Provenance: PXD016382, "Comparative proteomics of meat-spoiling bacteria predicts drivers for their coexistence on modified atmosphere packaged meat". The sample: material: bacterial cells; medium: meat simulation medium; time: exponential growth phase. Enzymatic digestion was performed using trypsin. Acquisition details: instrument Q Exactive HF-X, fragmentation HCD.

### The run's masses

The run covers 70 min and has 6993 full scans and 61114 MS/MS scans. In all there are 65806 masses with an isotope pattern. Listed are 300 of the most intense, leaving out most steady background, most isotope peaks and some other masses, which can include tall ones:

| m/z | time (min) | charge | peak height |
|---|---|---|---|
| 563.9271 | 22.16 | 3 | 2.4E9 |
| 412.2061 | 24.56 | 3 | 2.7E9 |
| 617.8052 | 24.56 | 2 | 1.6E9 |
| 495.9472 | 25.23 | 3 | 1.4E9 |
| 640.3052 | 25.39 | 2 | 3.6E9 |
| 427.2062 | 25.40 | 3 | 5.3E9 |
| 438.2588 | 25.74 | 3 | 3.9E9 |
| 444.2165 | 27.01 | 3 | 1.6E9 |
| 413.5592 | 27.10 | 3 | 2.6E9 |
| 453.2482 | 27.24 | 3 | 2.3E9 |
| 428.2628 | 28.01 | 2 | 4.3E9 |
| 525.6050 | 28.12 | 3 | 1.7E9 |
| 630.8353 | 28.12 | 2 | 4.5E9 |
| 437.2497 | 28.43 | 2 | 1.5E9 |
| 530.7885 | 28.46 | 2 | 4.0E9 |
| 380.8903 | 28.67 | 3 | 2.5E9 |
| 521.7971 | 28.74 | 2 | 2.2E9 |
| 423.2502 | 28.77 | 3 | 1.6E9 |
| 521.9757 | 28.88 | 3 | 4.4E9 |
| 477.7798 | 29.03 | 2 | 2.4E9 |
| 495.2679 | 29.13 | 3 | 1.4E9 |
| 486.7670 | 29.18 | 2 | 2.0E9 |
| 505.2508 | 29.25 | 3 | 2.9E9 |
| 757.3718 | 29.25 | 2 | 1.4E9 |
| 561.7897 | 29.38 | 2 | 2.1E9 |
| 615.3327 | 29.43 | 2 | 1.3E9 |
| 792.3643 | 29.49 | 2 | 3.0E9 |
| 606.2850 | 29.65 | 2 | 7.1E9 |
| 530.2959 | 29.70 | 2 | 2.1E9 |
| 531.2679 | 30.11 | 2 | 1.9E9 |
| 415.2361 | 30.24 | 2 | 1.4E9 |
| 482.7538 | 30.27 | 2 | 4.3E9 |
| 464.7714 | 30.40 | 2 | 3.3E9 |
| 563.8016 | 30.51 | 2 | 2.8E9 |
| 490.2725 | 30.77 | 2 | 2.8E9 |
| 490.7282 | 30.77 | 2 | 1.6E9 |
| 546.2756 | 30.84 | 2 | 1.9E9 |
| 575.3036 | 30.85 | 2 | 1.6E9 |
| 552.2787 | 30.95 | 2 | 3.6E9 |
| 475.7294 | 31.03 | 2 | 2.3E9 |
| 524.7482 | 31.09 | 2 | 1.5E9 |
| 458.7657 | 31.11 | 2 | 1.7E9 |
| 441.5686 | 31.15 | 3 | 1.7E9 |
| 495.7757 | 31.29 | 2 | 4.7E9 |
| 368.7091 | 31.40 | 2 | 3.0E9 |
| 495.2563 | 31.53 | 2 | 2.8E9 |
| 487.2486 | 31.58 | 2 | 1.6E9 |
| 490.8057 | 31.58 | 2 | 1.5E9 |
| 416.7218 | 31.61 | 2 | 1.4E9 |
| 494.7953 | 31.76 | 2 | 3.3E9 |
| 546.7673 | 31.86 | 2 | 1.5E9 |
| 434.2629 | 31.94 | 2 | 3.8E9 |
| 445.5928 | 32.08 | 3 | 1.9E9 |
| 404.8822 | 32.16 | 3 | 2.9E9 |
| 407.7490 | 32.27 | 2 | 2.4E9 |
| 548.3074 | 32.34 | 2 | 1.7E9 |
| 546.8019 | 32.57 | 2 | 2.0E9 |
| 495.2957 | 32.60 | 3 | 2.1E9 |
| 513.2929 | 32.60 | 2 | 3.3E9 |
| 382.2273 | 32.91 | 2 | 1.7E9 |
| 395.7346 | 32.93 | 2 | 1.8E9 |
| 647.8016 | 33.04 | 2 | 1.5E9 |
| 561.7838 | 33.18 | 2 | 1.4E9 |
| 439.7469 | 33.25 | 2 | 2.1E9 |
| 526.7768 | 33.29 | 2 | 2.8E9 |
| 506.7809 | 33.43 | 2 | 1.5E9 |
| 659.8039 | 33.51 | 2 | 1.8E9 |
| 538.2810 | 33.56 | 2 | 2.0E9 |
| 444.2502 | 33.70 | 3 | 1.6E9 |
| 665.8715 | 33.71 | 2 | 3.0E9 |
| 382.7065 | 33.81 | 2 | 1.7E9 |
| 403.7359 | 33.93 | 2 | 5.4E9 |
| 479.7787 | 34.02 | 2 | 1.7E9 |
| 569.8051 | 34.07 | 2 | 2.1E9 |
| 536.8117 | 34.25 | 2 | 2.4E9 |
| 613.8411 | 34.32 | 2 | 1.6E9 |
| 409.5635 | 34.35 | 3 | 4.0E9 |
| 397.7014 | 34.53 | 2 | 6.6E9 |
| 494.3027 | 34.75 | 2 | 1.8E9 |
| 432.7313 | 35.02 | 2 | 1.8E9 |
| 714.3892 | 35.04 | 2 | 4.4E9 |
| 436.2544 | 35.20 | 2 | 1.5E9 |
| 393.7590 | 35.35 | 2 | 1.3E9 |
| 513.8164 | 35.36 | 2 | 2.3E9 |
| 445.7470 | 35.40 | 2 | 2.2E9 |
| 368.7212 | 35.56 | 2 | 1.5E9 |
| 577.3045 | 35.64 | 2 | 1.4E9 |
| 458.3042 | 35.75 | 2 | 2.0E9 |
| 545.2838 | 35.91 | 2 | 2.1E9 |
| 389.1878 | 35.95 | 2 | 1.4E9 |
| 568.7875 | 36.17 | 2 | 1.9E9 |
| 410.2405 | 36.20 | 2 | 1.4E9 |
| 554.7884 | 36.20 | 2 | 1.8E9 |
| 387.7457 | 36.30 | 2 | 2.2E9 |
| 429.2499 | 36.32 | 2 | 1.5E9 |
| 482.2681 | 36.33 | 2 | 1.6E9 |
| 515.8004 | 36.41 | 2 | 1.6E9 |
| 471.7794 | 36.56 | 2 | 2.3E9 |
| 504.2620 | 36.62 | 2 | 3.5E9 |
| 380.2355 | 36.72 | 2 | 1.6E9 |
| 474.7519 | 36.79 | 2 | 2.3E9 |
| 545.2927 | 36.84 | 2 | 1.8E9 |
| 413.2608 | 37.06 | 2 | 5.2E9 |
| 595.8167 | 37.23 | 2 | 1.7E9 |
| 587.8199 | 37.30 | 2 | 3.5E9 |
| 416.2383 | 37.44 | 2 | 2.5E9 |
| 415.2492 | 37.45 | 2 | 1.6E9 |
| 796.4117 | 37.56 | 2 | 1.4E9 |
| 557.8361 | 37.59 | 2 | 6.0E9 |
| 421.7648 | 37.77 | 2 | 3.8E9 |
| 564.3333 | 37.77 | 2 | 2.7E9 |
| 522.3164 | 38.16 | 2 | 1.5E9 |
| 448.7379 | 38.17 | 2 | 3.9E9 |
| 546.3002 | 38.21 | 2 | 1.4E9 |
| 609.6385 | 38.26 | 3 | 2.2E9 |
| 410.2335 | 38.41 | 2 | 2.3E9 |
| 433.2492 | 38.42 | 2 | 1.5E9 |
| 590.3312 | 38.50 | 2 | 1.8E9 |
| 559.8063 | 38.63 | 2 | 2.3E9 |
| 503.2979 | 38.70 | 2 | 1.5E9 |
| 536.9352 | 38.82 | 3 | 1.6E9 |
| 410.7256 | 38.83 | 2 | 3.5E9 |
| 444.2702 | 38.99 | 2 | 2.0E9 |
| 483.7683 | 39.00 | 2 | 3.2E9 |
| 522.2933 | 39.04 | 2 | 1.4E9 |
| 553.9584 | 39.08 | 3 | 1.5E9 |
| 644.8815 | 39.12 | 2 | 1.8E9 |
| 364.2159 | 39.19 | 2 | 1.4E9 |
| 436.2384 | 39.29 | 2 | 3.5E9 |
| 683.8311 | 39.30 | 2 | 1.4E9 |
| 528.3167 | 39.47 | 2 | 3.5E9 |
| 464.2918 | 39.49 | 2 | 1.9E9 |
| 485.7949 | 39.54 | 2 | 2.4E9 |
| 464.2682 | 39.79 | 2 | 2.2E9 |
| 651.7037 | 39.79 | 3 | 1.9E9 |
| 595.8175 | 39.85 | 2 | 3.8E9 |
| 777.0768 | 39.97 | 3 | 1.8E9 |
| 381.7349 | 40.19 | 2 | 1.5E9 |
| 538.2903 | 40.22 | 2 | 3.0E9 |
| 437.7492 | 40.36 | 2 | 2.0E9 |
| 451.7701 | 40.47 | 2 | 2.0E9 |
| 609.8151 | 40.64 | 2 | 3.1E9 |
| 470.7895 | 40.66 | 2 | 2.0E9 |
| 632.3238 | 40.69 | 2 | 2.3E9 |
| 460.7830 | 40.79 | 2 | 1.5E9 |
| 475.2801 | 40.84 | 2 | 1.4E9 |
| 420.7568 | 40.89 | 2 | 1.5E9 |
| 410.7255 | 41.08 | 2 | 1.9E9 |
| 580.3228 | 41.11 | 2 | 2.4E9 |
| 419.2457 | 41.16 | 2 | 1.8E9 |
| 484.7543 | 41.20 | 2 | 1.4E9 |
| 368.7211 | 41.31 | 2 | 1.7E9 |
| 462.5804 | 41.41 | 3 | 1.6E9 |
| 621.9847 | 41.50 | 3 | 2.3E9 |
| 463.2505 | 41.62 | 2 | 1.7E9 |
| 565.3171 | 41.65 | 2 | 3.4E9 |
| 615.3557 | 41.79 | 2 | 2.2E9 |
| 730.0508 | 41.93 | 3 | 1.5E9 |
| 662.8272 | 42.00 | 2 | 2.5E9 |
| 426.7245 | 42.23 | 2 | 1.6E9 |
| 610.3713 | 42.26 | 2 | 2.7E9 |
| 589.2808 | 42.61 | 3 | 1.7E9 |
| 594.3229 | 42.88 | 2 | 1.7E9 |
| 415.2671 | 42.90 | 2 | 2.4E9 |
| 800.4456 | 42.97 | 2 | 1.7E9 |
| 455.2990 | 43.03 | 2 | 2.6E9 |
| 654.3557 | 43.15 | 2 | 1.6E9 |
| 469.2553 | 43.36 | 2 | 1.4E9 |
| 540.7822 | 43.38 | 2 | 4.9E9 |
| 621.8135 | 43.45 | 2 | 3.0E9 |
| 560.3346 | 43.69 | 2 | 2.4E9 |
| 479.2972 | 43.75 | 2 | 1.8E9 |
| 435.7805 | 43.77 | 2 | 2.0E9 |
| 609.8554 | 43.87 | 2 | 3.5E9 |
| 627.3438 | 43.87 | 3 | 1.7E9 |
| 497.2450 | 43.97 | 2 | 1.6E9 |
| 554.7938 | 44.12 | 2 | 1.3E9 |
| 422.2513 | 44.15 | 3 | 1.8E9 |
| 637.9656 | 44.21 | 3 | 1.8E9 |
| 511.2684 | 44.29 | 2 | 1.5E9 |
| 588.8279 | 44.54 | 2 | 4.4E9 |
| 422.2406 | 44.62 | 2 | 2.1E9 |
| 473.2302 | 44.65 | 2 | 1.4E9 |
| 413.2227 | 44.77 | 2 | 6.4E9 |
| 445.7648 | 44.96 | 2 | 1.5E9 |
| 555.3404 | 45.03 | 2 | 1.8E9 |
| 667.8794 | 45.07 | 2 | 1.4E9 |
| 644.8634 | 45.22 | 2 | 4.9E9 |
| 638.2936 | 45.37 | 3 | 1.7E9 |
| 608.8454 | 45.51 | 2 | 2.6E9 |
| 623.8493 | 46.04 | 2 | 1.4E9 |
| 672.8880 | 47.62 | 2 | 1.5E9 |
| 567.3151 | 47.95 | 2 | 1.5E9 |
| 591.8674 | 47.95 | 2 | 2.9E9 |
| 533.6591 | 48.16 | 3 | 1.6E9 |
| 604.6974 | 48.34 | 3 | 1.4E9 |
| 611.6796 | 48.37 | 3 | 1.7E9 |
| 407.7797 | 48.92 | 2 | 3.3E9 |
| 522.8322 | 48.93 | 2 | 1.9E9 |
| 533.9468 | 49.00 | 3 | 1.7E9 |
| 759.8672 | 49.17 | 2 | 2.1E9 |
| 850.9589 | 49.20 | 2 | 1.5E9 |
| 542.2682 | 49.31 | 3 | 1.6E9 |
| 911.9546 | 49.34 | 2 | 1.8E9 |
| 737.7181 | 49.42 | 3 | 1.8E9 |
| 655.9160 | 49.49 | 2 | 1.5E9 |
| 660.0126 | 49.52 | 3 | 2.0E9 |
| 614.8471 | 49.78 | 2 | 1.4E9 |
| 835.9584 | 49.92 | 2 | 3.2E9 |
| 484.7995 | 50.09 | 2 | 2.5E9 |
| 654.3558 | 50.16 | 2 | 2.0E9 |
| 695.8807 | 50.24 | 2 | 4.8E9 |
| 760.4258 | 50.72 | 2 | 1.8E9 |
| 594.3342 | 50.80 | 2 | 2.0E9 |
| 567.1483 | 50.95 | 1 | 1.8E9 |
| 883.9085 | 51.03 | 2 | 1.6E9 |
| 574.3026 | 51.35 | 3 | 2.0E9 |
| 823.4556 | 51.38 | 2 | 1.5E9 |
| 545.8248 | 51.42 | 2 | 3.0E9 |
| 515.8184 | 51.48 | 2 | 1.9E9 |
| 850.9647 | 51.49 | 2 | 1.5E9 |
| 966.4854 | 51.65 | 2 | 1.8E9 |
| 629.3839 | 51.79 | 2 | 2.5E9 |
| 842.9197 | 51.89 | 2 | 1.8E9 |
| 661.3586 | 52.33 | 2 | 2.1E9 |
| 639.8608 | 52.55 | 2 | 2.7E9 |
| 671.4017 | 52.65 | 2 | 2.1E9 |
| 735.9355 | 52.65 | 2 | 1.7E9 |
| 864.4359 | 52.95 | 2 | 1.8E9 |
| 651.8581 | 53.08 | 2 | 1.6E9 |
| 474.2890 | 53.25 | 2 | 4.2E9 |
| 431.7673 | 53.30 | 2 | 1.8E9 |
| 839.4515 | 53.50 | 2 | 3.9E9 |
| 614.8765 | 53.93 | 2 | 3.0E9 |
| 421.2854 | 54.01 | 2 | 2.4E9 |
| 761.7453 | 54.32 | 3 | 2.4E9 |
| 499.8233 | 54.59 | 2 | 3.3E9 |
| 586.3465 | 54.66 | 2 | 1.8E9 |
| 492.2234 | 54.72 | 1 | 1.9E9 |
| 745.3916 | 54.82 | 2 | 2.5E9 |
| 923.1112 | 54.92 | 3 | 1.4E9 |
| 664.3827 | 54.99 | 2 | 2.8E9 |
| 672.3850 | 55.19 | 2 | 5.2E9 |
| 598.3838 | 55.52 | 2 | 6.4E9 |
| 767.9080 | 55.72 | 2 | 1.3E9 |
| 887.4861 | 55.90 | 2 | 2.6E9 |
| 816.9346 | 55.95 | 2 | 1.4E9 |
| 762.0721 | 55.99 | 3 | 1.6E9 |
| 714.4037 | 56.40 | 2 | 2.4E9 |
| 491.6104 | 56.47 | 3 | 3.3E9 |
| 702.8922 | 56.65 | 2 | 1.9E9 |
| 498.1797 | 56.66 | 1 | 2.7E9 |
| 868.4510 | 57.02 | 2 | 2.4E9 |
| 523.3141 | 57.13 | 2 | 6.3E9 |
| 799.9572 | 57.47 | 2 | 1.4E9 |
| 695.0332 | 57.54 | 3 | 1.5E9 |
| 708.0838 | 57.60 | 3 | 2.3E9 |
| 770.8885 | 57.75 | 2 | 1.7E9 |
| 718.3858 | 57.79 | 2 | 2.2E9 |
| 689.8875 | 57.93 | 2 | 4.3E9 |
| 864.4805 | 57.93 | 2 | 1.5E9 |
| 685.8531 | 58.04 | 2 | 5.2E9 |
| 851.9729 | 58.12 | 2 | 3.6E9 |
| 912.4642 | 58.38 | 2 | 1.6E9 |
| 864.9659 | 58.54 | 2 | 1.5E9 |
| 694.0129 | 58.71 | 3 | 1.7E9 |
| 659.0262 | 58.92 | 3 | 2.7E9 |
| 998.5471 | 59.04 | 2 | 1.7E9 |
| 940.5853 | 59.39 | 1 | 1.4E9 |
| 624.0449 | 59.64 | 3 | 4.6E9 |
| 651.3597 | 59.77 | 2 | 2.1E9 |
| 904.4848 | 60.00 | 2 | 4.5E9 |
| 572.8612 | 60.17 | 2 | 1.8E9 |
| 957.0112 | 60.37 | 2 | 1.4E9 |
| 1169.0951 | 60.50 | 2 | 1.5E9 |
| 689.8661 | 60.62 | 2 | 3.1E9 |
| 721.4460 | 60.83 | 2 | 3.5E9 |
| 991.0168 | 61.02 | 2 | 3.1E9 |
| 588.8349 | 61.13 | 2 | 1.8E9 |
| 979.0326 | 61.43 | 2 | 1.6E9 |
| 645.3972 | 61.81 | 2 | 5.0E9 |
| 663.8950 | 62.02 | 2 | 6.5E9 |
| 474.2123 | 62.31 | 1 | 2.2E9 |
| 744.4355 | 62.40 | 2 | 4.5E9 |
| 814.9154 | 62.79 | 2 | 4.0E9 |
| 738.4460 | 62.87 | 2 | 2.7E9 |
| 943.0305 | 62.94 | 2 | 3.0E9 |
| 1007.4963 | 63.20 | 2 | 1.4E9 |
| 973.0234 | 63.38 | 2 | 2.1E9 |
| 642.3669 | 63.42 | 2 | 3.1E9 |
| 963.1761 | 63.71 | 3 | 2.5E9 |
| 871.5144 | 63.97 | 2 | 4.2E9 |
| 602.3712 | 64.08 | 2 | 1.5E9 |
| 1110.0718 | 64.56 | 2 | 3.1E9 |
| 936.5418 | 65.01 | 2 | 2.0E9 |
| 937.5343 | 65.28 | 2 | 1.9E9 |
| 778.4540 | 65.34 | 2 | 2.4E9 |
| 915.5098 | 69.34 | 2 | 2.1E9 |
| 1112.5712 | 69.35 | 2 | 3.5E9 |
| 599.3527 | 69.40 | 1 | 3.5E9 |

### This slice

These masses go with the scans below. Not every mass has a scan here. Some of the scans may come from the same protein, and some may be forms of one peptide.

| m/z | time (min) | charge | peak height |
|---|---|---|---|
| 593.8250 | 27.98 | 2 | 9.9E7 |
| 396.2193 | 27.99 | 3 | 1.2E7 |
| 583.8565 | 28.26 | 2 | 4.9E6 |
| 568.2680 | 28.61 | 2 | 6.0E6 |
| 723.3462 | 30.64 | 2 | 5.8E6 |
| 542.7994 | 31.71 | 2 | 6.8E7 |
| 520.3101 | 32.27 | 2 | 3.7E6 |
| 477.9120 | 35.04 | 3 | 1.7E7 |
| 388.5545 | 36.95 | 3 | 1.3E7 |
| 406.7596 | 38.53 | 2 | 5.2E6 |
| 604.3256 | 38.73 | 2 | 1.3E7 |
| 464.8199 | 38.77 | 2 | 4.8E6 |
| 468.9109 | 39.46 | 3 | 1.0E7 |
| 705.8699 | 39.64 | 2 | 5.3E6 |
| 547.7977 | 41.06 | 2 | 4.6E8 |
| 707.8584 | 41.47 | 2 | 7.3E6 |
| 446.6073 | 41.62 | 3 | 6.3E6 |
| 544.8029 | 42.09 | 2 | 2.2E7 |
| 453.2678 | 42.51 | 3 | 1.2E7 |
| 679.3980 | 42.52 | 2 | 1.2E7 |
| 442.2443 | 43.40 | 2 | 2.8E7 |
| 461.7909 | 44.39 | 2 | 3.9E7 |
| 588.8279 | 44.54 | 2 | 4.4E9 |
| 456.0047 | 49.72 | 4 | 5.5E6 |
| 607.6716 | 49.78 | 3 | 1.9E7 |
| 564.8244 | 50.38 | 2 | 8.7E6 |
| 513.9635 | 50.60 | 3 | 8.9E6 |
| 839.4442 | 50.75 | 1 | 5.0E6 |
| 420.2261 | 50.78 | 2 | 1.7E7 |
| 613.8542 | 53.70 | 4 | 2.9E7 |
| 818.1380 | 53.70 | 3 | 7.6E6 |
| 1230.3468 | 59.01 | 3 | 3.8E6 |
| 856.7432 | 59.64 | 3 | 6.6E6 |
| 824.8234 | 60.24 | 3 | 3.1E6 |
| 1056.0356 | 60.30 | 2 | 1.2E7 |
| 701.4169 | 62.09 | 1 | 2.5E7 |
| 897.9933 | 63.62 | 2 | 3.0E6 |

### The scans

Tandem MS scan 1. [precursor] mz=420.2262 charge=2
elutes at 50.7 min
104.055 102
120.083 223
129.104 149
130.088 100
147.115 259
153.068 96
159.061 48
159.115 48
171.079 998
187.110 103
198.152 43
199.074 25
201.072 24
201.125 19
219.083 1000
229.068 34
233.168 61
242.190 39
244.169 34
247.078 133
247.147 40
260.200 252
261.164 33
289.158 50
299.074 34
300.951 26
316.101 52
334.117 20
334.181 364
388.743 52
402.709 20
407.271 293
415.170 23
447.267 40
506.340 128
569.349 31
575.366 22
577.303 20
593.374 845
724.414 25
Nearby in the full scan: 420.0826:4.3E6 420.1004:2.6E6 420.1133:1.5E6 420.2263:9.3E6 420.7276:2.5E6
Top hit: DMSVFLK 0.99
Fragment annotation: {"104.055": "imm M", "120.083": "imm F", "129.104": "y1-H2O", "130.088": "y1-NH3", "147.115": "y1", "159.115": "int. SV-CO", "187.110": "int. SV", "219.083": "a2", "229.068": "b2-H2O", "233.168": "int. FL-CO", "242.190": "y2-H2O", "247.078": "b2", "247.147": "int. VF", "260.200": "y2", "261.164": "int. FL", "316.101": "b3-H2O", "334.181": "int. SVF", "407.271": "y3", "415.170": "b4-H2O", "447.267": "int. SVFL", "506.340": "y4", "575.366": "y5-H2O", "593.374": "y5", "724.414": "y6"}

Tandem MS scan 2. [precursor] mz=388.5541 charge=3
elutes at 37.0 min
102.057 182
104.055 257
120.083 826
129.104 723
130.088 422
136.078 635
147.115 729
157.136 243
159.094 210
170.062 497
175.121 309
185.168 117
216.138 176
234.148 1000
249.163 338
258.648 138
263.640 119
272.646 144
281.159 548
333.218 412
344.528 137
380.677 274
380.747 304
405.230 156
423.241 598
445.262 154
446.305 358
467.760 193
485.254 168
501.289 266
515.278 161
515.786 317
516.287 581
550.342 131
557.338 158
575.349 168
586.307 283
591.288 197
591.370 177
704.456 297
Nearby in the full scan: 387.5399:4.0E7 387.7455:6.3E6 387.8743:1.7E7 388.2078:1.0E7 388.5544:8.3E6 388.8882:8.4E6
Top hit: PKDTFELVSK 0.99
Fragment annotation: {"102.057": "imm E", "120.083": "imm F", "129.104": "y1-H2O", "130.088": "y1-NH3", "147.115": "y1", "216.138": "y2-H2O", "234.148": "y2", "333.218": "y3", "446.305": "y4", "557.338": "y5-H2O", "575.349": "y5"}

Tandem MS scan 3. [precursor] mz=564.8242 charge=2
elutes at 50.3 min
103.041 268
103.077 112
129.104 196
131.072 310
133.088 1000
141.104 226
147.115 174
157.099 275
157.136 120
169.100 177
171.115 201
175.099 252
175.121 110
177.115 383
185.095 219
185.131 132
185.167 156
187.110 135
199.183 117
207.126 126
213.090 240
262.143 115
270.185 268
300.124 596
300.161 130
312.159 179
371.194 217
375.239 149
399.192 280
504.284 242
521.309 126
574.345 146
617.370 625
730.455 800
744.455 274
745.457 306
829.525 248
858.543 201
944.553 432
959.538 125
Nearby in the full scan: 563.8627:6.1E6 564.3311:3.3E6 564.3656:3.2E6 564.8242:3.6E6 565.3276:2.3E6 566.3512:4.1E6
Top hit: SPDVILESIR 0.99
Fragment annotation: {"157.099": "a2", "175.121": "y1", "185.095": "b2", "300.124": "b3", "312.159": "int. PDV", "371.194": "a4", "375.239": "y3", "399.192": "b4", "504.284": "y4", "521.309": "y9++", "617.370": "y5", "730.455": "y6", "829.525": "y7", "944.553": "y8"}

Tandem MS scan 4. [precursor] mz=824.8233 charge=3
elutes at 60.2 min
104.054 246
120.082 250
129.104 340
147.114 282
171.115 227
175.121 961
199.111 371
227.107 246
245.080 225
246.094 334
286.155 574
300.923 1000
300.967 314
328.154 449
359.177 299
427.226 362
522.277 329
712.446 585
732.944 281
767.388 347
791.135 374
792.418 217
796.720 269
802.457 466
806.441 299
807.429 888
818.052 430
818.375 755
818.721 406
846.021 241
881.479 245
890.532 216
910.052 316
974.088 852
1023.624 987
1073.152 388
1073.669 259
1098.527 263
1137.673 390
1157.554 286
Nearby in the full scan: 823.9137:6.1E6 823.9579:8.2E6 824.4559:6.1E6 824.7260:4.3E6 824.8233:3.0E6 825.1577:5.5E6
Top hit: TPEVVQQIIRPTGLLDPVIEVR 0.90
Fragment annotation: {"171.115": "a2", "175.121": "y1", "199.111": "b2", "328.154": "b3", "427.226": "b4", "712.446": "y6", "732.944": "y13++", "791.135": "y21+++", "846.021": "y15++", "910.052": "y16++", "974.088": "y17++", "1023.624": "y18++", "1073.152": "y19++", "1137.673": "y20++"}

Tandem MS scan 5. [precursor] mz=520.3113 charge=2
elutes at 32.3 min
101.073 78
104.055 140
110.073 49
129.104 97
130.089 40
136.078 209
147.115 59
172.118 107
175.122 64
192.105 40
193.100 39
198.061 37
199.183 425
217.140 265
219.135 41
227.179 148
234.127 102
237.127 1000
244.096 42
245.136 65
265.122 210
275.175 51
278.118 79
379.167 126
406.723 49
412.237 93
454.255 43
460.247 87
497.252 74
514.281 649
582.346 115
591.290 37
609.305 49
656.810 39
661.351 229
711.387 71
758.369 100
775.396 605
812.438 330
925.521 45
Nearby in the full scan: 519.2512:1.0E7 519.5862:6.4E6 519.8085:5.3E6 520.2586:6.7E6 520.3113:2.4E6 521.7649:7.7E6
Top hit: LLTEGIHAGK as its M+1 isotope 0.99
Fragment annotation: {"110.073": "imm H", "129.104": "y1-H2O", "130.089": "y1-NH3", "147.115": "y1", "199.183": "a2", "227.179": "b2", "275.175": "y3", "406.723": "y8++", "412.237": "y4", "454.255": "y9-H2O++", "582.346": "y6", "711.387": "y7", "812.438": "y8", "925.521": "y9"}

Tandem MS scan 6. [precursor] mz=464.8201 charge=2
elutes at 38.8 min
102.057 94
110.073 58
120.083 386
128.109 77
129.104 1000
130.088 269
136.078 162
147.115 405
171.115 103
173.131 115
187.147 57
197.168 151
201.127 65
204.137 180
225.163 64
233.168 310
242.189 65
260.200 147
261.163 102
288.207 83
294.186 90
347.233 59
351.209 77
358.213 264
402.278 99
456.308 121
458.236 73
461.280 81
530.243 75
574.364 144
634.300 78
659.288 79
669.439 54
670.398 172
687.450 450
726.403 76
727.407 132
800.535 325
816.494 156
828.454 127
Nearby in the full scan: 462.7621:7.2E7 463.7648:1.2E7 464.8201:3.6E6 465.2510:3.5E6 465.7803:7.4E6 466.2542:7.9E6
Top hit: KLLLNSLK 0.99
Fragment annotation: {"129.104": "y1-H2O", "130.088": "y1-NH3", "147.115": "y1", "225.163": "b2-NH3", "242.189": "b2", "260.200": "y2", "347.233": "y3", "456.308": "parent-NH3++", "461.280": "y4", "574.364": "y5", "669.439": "b6", "687.450": "y6", "800.535": "y7"}

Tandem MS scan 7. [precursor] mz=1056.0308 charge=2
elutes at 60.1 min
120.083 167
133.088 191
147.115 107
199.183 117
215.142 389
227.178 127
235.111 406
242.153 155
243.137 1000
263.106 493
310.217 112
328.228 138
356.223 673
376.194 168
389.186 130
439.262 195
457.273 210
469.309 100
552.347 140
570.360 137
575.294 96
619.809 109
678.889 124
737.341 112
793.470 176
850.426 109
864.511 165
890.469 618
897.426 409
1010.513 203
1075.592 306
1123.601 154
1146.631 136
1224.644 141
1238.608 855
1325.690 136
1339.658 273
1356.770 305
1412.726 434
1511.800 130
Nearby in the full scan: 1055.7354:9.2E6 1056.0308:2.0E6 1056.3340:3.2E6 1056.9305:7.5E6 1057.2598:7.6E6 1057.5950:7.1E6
Top hit: GLGENEVSTTLIGEYIMER 0.90
Fragment annotation: {"897.426": "y7", "1010.513": "y8", "1123.601": "y9", "1224.644": "y10", "1325.690": "y11", "1412.726": "y12", "1511.800": "y13"}

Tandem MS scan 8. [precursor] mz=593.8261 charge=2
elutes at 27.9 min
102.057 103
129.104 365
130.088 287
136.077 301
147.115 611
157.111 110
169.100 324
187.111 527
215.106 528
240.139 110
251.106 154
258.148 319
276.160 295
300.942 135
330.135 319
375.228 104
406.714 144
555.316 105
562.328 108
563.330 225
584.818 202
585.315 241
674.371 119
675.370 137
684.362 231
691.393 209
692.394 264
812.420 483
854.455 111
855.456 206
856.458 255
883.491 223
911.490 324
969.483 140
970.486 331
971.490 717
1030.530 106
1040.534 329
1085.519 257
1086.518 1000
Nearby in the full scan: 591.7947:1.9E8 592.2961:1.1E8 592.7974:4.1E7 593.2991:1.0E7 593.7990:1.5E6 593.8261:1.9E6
Top hit: RPVAMEQVEK 0.99
Fragment annotation: {"102.057": "imm E", "129.104": "y1-H2O", "130.088": "y1-NH3", "147.115": "y1", "258.148": "y2-H2O", "276.160": "y2", "375.228": "y3", "406.714": "b7++", "555.316": "b5", "584.818": "parent-H2O++", "585.315": "parent-NH3++", "684.362": "b6", "812.420": "b7", "883.491": "a8", "911.490": "b8", "1030.530": "y9", "1040.534": "b9"}

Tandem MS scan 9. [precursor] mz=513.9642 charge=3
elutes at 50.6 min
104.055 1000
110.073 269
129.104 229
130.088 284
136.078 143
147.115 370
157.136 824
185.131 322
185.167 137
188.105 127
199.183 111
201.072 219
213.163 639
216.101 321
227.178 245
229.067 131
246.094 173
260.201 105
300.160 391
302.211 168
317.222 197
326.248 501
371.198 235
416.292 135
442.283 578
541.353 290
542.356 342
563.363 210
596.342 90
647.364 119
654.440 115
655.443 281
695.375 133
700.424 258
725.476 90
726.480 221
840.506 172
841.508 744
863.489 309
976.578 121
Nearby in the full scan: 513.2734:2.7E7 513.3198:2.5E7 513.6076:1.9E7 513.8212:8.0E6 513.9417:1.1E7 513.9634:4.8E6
Top hit: VSYHLNIENPLIK 0.60
Fragment annotation: {"110.073": "imm H", "130.088": "y1-NH3", "136.078": "imm Y", "147.115": "y1", "260.201": "y2"}

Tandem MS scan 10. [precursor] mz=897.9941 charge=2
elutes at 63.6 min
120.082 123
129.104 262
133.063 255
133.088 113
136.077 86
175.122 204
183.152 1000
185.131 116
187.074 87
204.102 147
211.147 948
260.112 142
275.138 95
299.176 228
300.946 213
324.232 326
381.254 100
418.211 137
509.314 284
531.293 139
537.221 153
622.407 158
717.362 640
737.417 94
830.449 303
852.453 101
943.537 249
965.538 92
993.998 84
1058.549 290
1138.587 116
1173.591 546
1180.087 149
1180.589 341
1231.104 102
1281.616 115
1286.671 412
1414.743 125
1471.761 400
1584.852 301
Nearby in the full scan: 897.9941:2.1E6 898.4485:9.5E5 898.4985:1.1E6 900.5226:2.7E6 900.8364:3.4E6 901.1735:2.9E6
Top hit: PILGQIDDLIGEINER 0.70; PIIGQIDDLIGEINER 0.30
Leucine and isoleucine cannot be told apart here.
Fragment annotation (best match): {"175.122": "y1", "183.152": "a2", "187.074": "int. GE", "211.147": "b2", "299.176": "int. LGQ", "324.232": "b3", "381.254": "b4", "418.211": "y3", "509.314": "b5", "531.293": "y4", "622.407": "b6", "717.362": "y6", "737.417": "b7", "830.449": "y7", "852.453": "b8", "943.537": "y8", "965.538": "b9", "1058.549": "y9", "1173.591": "y10", "1286.671": "y11", "1414.743": "y12", "1471.761": "y13", "1584.852": "y14"}

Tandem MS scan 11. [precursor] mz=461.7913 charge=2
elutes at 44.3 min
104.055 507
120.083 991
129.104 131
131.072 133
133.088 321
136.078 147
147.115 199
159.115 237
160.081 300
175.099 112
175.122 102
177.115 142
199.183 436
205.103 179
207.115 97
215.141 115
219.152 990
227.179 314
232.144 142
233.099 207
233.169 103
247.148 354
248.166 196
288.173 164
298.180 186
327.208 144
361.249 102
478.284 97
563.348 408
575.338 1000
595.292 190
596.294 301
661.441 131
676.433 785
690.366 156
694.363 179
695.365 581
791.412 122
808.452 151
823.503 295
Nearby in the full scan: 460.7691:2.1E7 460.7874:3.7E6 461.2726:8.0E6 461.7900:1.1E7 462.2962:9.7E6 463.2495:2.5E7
Top hit: VFITTLTK 0.98
Fragment annotation: {"120.083": "imm F", "129.104": "y1-H2O", "147.115": "y1", "219.152": "a2", "247.148": "b2", "248.166": "y2", "361.249": "y3", "563.348": "y5", "676.433": "y6", "823.503": "y7"}

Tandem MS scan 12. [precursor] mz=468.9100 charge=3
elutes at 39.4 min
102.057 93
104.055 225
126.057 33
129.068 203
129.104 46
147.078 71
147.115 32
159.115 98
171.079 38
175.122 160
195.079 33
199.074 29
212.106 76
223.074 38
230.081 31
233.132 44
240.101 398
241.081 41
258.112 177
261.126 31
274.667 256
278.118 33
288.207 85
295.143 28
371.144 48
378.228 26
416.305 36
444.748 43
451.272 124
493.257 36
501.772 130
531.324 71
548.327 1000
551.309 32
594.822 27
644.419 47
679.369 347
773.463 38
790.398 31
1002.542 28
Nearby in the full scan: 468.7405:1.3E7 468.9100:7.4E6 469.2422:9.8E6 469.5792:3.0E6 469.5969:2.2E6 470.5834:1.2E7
Top hit: ESSVNDEIDKLR 0.99
Fragment annotation: {"102.057": "a1", "175.122": "y1", "199.074": "b2-H2O", "288.207": "y2", "378.228": "y6-H2O++", "416.305": "y3", "444.748": "y7++", "493.257": "y8-NH3++", "501.772": "y8++", "551.309": "y9++", "594.822": "y10++", "644.419": "y5", "773.463": "y6", "1002.542": "y8"}

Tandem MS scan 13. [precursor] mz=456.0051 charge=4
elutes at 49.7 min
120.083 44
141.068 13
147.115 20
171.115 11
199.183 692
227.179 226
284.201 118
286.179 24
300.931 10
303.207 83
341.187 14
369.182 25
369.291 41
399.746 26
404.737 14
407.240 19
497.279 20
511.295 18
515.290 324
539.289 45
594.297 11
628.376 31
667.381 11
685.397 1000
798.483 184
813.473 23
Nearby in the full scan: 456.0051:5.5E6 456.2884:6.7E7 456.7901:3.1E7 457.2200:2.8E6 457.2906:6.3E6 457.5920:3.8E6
Top hit: ADIEHVPVFPATHFIK 0.60
Fragment annotation: {"120.083": "imm F", "147.115": "y1", "407.240": "y7++", "628.376": "y11++", "813.473": "y7"}

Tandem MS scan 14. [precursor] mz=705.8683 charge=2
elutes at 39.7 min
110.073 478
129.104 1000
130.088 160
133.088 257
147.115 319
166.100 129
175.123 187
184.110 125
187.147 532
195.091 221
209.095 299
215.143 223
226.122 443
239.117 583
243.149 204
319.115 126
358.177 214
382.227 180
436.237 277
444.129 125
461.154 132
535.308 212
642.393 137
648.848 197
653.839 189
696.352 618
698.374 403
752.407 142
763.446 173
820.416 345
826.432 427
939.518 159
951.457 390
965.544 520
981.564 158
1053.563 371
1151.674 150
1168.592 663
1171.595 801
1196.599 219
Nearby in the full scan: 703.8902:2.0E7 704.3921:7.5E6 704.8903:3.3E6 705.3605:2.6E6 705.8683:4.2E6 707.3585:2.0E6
Top hit: NKDNLQYVFNR 0.99
Fragment annotation: {"175.123": "y1", "226.122": "b2-NH3", "243.149": "b2", "358.177": "b3", "436.237": "y3", "535.308": "y4", "648.848": "y10++", "698.374": "y5", "826.432": "y6", "939.518": "y7", "1053.563": "y8", "1168.592": "y9"}

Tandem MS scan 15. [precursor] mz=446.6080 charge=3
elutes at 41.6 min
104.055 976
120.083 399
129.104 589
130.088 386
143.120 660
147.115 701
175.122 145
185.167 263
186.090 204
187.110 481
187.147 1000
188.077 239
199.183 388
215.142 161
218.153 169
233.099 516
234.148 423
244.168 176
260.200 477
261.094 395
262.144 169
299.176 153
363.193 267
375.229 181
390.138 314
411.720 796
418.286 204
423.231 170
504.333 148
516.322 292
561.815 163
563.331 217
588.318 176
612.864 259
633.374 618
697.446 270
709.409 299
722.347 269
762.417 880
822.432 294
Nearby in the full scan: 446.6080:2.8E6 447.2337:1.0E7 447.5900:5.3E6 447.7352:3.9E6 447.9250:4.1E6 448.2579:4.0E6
Top hit: LVRPNELANLAK 0.99
Fragment annotation: {"129.104": "y1-H2O", "130.088": "y1-NH3", "147.115": "y1", "185.167": "a2", "218.153": "y2", "516.322": "y5", "563.331": "y10++", "612.864": "y11++", "709.409": "b6"}

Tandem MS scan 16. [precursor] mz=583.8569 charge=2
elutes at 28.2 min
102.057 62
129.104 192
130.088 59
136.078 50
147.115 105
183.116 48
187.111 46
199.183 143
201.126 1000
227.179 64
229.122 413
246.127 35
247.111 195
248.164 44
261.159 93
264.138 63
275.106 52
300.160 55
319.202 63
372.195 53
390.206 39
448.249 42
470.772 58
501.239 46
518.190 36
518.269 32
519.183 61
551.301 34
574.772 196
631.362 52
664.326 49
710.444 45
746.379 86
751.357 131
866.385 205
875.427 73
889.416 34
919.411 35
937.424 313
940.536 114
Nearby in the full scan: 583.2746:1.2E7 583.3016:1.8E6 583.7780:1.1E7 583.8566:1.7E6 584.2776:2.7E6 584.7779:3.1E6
Top hit: LLTEGIHAGKK 0.90
Fragment annotation: {"102.057": "imm E", "129.104": "y1-H2O", "130.088": "y1-NH3", "147.115": "y1", "199.183": "a2", "227.179": "b2", "470.772": "y9++", "710.444": "y7", "940.536": "y9"}
Probable second peptide in the scan: DLADSSEEATK [z=2] - b2 229.122, y2 248.164, b3 300.160, y3 319.202, y4 448.249, y6 664.326, y7 751.357, y8 866.385, y9 937.424

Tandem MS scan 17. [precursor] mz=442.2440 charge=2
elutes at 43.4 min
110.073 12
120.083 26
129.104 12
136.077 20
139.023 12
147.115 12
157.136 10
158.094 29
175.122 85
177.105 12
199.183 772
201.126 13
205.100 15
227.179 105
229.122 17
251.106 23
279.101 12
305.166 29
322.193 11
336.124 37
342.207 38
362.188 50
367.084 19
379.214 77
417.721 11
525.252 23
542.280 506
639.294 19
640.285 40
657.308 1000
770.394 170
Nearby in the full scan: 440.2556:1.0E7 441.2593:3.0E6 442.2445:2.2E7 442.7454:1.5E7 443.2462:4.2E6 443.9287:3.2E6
Top hit: LIDYGFR 0.99
Fragment annotation: {"120.083": "imm F", "136.077": "imm Y", "158.094": "y1-NH3", "175.122": "y1", "177.105": "int. GF-CO", "199.183": "a2", "201.126": "int. ID-CO", "205.100": "int. GF", "227.179": "b2", "229.122": "int. ID", "251.106": "int. DY-CO", "279.101": "int. DY", "305.166": "y2-NH3", "322.193": "y2", "336.124": "int. DYG", "342.207": "b3", "362.188": "y3-NH3", "379.214": "y3", "525.252": "y4-NH3", "542.280": "y4", "639.294": "y5-H2O", "640.285": "y5-NH3", "657.308": "y5", "770.394": "y6"}

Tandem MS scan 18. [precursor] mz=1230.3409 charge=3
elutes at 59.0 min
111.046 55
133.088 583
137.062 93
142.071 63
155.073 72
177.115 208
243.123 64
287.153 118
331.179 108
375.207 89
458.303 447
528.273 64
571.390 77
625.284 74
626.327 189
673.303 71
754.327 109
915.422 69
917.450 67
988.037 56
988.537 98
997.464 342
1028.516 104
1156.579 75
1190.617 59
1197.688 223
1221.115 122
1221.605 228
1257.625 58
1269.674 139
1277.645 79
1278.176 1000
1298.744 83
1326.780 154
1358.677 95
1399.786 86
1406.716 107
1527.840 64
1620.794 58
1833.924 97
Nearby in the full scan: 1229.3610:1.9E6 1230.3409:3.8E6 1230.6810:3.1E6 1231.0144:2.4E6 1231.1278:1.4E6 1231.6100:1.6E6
Top hit: unidentified

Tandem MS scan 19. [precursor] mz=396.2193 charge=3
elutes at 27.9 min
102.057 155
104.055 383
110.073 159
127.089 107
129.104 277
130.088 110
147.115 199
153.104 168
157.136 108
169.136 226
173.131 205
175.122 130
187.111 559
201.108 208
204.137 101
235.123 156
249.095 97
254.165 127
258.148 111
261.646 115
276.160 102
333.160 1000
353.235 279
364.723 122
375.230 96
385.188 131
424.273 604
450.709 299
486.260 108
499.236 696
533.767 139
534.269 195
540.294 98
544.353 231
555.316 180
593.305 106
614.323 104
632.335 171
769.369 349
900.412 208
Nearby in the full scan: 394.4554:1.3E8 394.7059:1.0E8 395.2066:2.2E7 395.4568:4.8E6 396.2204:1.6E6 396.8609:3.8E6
The same neutral mass as scan 8, at another charge and at about the same time. The peaks in common include that scan's b5, y1, y2 and y3.
Top hit: RPVAMEQVEK 0.99
Fragment annotation: {"102.057": "imm E", "104.055": "imm M", "129.104": "y1-H2O", "130.088": "y1-NH3", "147.115": "y1", "254.165": "b2", "258.148": "y2-H2O", "276.160": "y2", "353.235": "b3", "375.230": "y3", "424.273": "b4", "486.260": "y4-NH3", "555.316": "b5", "614.323": "y5-H2O", "632.335": "y5"}

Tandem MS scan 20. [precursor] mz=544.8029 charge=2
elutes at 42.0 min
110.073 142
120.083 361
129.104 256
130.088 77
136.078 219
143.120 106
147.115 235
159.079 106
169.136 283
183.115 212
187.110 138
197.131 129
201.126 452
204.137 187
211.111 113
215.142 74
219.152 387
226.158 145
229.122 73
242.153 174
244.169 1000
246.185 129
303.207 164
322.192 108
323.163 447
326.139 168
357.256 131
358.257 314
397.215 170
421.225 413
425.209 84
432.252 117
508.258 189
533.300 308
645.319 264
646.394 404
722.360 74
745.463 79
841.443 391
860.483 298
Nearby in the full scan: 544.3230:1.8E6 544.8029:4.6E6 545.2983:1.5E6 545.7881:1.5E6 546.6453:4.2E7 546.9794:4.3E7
Top hit: EVDVLTGEVK 0.99
Fragment annotation: {"129.104": "y1-H2O", "130.088": "y1-NH3", "147.115": "y1", "201.126": "a2", "211.111": "b2-H2O", "229.122": "b2", "246.185": "y2", "326.139": "b3-H2O", "425.209": "b4-H2O", "432.252": "y4", "533.300": "y5", "745.463": "y7", "860.483": "y8"}

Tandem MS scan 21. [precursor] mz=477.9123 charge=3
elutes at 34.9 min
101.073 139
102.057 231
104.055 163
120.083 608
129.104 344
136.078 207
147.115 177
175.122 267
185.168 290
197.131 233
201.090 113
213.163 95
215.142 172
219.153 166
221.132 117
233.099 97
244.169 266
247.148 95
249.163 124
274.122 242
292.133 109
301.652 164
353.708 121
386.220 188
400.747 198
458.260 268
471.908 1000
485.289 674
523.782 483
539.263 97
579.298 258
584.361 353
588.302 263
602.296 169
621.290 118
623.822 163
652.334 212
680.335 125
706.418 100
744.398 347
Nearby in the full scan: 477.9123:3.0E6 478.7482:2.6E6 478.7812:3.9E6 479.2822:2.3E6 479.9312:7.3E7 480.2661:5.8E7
Top hit: QGAEMDRNELLR 0.99
Fragment annotation: {"101.073": "a1", "102.057": "imm E", "104.055": "imm M", "175.122": "y1", "400.747": "y6++", "458.260": "y7++", "471.908": "parent-H2O+++", "523.782": "y8++", "579.298": "y9-H2O++", "588.302": "y9++", "623.822": "y10++", "652.334": "y11++"}

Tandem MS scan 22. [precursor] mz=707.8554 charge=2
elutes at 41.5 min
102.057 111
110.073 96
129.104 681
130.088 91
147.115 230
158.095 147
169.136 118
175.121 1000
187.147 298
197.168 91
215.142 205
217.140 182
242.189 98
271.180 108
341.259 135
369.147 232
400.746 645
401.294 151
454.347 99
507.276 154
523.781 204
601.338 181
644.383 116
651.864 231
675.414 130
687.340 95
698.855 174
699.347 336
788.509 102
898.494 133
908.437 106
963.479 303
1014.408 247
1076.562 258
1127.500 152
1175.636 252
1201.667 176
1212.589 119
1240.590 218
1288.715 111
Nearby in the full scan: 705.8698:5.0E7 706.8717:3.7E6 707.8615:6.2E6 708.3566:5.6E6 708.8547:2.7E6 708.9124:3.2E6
Relative to scan 21, the neutral mass is about 17.02 Da lighter. Recurring here: that scan's y1, y6++ and y8++.
Top hit: [Gln->pyro-Glu]-QGAEMDRNELLR 0.90
Fragment annotation: {"102.057": "imm E", "158.095": "y1-NH3", "175.121": "y1", "271.180": "y2-NH3", "369.147": "b4", "400.746": "y6++", "401.294": "y3", "523.781": "y8++", "644.383": "y5", "699.347": "parent-NH3++", "898.494": "y7-NH3", "1014.408": "b9", "1127.500": "b10", "1212.589": "a11", "1240.590": "b11"}

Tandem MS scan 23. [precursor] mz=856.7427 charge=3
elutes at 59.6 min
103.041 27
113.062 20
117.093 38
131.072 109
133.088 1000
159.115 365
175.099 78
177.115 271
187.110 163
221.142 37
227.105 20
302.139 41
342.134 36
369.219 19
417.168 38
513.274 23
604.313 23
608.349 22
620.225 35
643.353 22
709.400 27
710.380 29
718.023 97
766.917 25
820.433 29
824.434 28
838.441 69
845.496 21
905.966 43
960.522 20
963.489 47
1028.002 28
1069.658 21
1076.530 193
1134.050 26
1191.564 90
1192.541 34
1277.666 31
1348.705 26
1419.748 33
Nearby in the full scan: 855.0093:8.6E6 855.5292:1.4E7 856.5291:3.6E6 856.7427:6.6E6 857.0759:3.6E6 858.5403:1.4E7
Top hit: SVDDPEDYDIAASMVDKLTQAER 0.99
Fragment annotation: {"159.115": "a2", "187.110": "b2", "302.139": "b3", "342.134": "int. DPE", "417.168": "b4", "604.313": "y5", "620.225": "int. PEDYD", "710.380": "y13++", "766.917": "y14++", "824.434": "y15++", "845.496": "y7", "905.966": "y16++", "960.522": "y8", "963.489": "y17++", "1028.002": "y18++", "1076.530": "y19++", "1134.050": "y20++", "1191.564": "y21++", "1277.666": "y11", "1348.705": "y12", "1419.748": "y13"}

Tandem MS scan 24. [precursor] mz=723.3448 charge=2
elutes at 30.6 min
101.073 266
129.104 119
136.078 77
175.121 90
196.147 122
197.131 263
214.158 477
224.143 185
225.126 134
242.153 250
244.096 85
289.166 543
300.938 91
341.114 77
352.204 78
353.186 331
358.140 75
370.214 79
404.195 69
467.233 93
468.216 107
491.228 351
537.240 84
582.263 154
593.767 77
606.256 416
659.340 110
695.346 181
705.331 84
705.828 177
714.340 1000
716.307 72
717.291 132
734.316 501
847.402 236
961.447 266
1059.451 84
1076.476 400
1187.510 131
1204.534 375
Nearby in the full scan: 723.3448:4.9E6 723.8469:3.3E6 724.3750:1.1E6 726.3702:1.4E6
Top hit: QLQDNLQDSDNR 0.99
Fragment annotation: {"101.073": "a1", "175.121": "y1", "214.158": "a2", "224.143": "b2-H2O", "225.126": "b2-NH3", "242.153": "b2", "244.096": "int. QD", "289.166": "y2", "352.204": "b3-H2O", "353.186": "b3-NH3", "358.140": "int. QDN", "370.214": "b3", "404.195": "y3", "467.233": "b4-H2O", "468.216": "b4-NH3", "491.228": "y4", "582.263": "b5-NH3", "593.767": "y10-H2O++", "606.256": "y5", "695.346": "b6-NH3", "714.340": "parent-H2O++", "716.307": "y6-H2O", "717.291": "y6-NH3", "734.316": "y6", "847.402": "y7", "961.447": "y8", "1059.451": "y9-NH3", "1076.476": "y9", "1187.510": "y10-NH3", "1204.534": "y10"}

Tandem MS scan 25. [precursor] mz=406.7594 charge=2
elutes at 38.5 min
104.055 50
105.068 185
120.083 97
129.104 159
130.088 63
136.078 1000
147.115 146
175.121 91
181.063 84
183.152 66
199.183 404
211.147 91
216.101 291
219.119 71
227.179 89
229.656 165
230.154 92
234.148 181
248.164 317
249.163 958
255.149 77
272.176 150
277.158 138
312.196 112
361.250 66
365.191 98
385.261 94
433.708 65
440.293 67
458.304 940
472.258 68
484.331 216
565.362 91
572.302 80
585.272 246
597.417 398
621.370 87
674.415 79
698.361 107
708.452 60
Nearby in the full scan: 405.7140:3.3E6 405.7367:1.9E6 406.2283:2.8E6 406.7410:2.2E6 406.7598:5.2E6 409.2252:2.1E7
Top hit: SQLVIPR 0.99
Fragment annotation: {"175.121": "y1", "216.101": "b2", "255.149": "y2-NH3", "272.176": "y2", "385.261": "y3", "484.331": "y4", "597.417": "y5", "621.370": "b6-NH3", "708.452": "y6-NH3"}

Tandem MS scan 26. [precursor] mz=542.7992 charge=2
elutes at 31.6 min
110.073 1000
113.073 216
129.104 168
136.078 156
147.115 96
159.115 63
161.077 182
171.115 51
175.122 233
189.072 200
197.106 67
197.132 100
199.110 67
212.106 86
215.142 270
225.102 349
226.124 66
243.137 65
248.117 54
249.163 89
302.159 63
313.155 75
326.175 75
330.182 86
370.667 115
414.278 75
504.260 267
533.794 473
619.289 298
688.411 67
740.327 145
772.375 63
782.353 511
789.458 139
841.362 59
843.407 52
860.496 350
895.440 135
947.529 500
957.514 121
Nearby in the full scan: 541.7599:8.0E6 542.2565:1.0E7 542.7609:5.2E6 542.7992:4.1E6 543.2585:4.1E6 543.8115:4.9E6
Top hit: HSATSALLER 0.65; HSATASLLER 0.35
Different peptides fit this precursor.
Fragment annotation (best match): {"110.073": "imm H", "175.122": "y1", "197.106": "a2", "215.142": "int. LE-CO", "225.102": "b2", "243.137": "int. LE", "533.794": "parent-H2O++", "688.411": "y6", "789.458": "y7", "860.496": "y8", "947.529": "y9"}

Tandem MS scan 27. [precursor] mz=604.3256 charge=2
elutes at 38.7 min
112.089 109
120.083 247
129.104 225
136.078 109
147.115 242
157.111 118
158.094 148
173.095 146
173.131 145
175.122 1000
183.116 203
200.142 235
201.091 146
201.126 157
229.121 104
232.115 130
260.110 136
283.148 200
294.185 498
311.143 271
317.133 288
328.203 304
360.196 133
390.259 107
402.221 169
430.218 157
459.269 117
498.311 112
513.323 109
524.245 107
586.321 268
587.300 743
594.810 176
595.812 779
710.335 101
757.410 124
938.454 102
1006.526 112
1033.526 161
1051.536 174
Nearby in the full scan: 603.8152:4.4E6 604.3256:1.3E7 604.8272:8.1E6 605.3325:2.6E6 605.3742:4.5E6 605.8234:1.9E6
Top hit: RLVEMQFER 0.99
Fragment annotation: {"112.089": "imm R-NH3", "120.083": "imm F", "157.111": "y1-H2O", "158.094": "y1-NH3", "175.122": "y1", "498.311": "b4", "595.812": "parent-NH3++", "710.335": "y5", "757.410": "b6", "938.454": "y7", "1033.526": "b8", "1051.536": "y8"}

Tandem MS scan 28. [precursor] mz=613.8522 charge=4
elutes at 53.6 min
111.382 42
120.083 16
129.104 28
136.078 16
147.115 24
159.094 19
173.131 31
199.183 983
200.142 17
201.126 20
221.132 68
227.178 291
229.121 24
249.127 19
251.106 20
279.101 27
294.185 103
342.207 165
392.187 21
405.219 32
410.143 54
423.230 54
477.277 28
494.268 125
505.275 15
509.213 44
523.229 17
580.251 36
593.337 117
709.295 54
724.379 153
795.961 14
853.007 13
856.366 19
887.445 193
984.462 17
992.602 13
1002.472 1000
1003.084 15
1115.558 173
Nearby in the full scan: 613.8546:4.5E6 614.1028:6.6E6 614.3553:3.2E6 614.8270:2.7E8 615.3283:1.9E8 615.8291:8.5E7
Top hit: TFTVSNVIQEVNKPTLVIAHNK 0.60
Fragment annotation: {"120.083": "imm F", "147.115": "y1", "221.132": "a2", "249.127": "b2", "795.961": "y14++", "992.602": "y9"}

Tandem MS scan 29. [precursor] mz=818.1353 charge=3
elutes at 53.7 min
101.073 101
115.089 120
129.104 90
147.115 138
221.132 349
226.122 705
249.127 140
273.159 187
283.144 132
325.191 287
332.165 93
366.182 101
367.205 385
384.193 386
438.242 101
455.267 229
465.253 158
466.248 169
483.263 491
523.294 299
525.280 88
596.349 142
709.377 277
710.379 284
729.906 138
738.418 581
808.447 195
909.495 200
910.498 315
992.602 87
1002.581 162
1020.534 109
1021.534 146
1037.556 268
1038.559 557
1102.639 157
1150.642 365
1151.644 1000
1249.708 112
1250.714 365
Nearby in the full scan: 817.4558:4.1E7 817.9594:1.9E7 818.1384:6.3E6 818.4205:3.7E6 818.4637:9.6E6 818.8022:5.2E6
Top hit: TFTVSNVIQEVNKPTLVIAHNK 0.60
Fragment annotation: {"101.073": "imm Q", "129.104": "y1-H2O", "147.115": "y1", "221.132": "a2", "249.127": "b2", "332.165": "b3-H2O", "992.602": "y9", "1002.581": "y18++", "1102.639": "y20++"}
Probable second peptide in the scan: TGPQVIQTVWGVGYK [z=2] - y3 367.205, b4 384.193, b5 483.263, y5 523.294, b6 596.349, y6 709.377, y7 808.447, y8 909.495, y9 1037.556, y10 1150.642, y11 1249.708

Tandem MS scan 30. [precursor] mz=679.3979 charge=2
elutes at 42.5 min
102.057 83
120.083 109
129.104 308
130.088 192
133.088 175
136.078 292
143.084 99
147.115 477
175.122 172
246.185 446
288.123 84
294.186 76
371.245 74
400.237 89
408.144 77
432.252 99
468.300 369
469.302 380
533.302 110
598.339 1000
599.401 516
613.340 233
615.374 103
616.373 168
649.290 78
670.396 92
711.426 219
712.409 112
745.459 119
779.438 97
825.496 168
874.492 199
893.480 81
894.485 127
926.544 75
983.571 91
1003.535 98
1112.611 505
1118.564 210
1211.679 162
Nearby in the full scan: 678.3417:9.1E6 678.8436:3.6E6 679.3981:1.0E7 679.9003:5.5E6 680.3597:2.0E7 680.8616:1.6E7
Relative to scan 20, this peptide measures about 269.19 Da heavier. The peaks in common include scan 20's y1, y2, y4, y5 and y7.
Top hit: IREVDVLTGEVK 0.99
Fragment annotation: {"102.057": "imm E", "129.104": "y1-H2O", "130.088": "y1-NH3", "147.115": "y1", "246.185": "y2", "288.123": "int. TGE", "371.245": "a3", "432.252": "y4", "533.302": "y5", "613.340": "b5", "670.396": "parent-H2O++", "712.409": "b6", "745.459": "y7", "825.496": "b7", "926.544": "b8", "983.571": "b9", "1112.611": "b10", "1211.679": "b11"}

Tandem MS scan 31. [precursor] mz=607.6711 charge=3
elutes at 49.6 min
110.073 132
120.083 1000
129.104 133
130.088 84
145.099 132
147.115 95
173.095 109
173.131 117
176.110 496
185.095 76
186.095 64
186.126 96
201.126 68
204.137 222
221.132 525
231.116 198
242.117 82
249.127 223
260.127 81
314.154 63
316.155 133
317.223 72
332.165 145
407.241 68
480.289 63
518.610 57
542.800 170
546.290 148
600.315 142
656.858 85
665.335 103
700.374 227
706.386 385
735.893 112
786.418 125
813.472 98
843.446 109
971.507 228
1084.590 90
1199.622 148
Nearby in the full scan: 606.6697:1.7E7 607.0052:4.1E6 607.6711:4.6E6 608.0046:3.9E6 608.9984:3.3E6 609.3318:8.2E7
Top hit: ADIEHVPVFPATHFIK 0.90
Fragment annotation: {"110.073": "imm H", "120.083": "imm F", "129.104": "y1-H2O", "130.088": "y1-NH3", "147.115": "y1", "204.137": "y3++", "407.241": "y7++", "665.335": "b6", "813.472": "y7", "843.446": "b8-H2O"}

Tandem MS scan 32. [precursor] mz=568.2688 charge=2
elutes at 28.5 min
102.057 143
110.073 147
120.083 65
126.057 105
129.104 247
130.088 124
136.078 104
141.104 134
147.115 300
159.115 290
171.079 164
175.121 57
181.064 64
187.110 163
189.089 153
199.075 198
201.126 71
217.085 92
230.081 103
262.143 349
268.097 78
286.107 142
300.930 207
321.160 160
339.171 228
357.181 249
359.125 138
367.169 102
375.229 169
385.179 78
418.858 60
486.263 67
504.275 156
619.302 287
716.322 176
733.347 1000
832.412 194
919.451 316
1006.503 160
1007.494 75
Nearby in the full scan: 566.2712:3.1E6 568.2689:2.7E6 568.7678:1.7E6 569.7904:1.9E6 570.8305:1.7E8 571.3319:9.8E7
Against scan 12, this peptide measures about 269.19 Da lighter. Shifted by that mass: that scan's y3 to 147.115 (y1 here), y5 to 375.229 (y3 here), y6 to 504.275 (y4 here), y8 to 733.347 (y6 here).
Top hit: ESSVNDEIDK 0.99
Fragment annotation: {"102.057": "a1", "129.104": "y1-H2O", "130.088": "y1-NH3", "147.115": "y1", "159.115": "int. SV-CO", "187.110": "int. SV", "189.089": "a2", "199.075": "b2-H2O", "217.085": "b2", "230.081": "int. ND", "262.143": "y2", "286.107": "b3-H2O", "359.125": "int. NDE", "375.229": "y3", "385.179": "b4-H2O", "486.263": "y4-H2O", "504.275": "y4", "619.302": "y5", "716.322": "y6-NH3", "733.347": "y6", "832.412": "y7", "919.451": "y8"}

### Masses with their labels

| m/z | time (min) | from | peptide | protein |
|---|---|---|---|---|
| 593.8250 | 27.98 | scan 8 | RPVAMEQVEK | nrdR |
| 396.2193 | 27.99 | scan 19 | RPVAMEQVEK | nrdR |
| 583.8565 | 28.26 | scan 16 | LLTEGIHAGKK | uvrB |
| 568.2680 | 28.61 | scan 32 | ESSVNDEIDK | uvrB |
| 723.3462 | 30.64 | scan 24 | QLQDNLQDSDNR | ATP-binding protein (A0AAW8RF77) |
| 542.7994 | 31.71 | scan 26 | HSATSALLER (uncertain) | uvrB, if the peptide is right |
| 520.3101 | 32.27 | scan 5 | LLTEGIHAGK as its M+1 isotope | uvrB |
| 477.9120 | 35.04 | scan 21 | QGAEMDRNELLR | uvrB |
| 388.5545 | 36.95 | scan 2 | PKDTFELVSK | uvrB |
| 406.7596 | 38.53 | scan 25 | SQLVIPR | ATP-binding protein (A0AAW8RF77) |
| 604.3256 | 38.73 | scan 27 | RLVEMQFER | uvrB |
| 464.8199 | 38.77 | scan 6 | KLLLNSLK | ATP-binding protein (A0AAW8RF77) |
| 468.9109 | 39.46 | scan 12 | ESSVNDEIDKLR | uvrB |
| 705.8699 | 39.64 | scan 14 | NKDNLQYVFNR | ATP-binding protein (A0AAW8RF77) |
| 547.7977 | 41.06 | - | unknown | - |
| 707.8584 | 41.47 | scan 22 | [Gln->pyro-Glu]-QGAEMDRNELLR | uvrB |
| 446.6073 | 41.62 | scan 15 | LVRPNELANLAK | ATP-binding protein (A0AAW8RF77) |
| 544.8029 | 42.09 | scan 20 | EVDVLTGEVK | uvrB |
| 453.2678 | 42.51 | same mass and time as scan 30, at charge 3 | IREVDVLTGEVK | uvrB |
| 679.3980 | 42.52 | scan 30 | IREVDVLTGEVK | uvrB |
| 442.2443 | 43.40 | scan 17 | LIDYGFR | uvrB |
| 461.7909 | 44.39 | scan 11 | VFITTLTK | uvrB |
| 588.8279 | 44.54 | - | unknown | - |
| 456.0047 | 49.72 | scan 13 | ADIEHVPVFPATHFIK (uncertain) | uvrB, if the peptide is right |
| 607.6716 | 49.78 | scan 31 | ADIEHVPVFPATHFIK | uvrB |
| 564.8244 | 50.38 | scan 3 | SPDVILESIR | ATP-binding protein (A0AAW8RF77) |
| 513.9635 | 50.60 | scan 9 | VSYHLNIENPLIK (uncertain) | ATP-binding protein (A0AAW8RF77), if the peptide is right |
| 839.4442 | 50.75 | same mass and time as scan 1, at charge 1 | DMSVFLK | nrdR |
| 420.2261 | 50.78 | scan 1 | DMSVFLK | nrdR |
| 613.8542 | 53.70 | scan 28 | TFTVSNVIQEVNKPTLVIAHNK (uncertain) | uvrB, if the peptide is right |
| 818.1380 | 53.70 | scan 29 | TFTVSNVIQEVNKPTLVIAHNK (uncertain) | uvrB, if the peptide is right |
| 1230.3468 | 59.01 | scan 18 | unknown | - |
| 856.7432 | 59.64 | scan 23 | SVDDPEDYDIAASMVDKLTQAER | uvrB |
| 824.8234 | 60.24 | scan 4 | TPEVVQQIIRPTGLLDPVIEVR | uvrB |
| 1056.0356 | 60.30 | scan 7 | GLGENEVSTTLIGEYIMER | nrdR |
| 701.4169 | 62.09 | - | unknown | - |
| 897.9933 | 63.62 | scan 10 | PILGQIDDLIGEINER (I or L uncertain) | uvrB |

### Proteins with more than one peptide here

- Scans 1, 7, 8 and 19: 3 peptides of Transcriptional repressor NrdR (nrdR, A0A2R7ZZ69). These scans cover residues 77-86, 97-115 and 136-142 of its 152 residues.
- Scans 2, 4, 5, 10, 11, 12, 16, 17, 20, 21, 22, 23, 27, 30, 31 and 32: 15 peptides of UvrABC system protein B (uvrB, A0A2R8A0T5). These scans cover residues 2-11, 24-34, 113-124, 164-184, 225-252, 362-368, 405-442, 449-456 and 602-624 of its 660 residues. Scans 13, 26, 28 and 29 may belong here too.
- Scans 3, 6, 14, 15, 24 and 25: 6 peptides of ATP-binding protein (MX635_10165, A0AAW8RF77). These scans cover residues 229-238, 292-303, 323-329, 358-368, 388-399 and 455-462 of its 483 residues. Scan 9 may belong here too.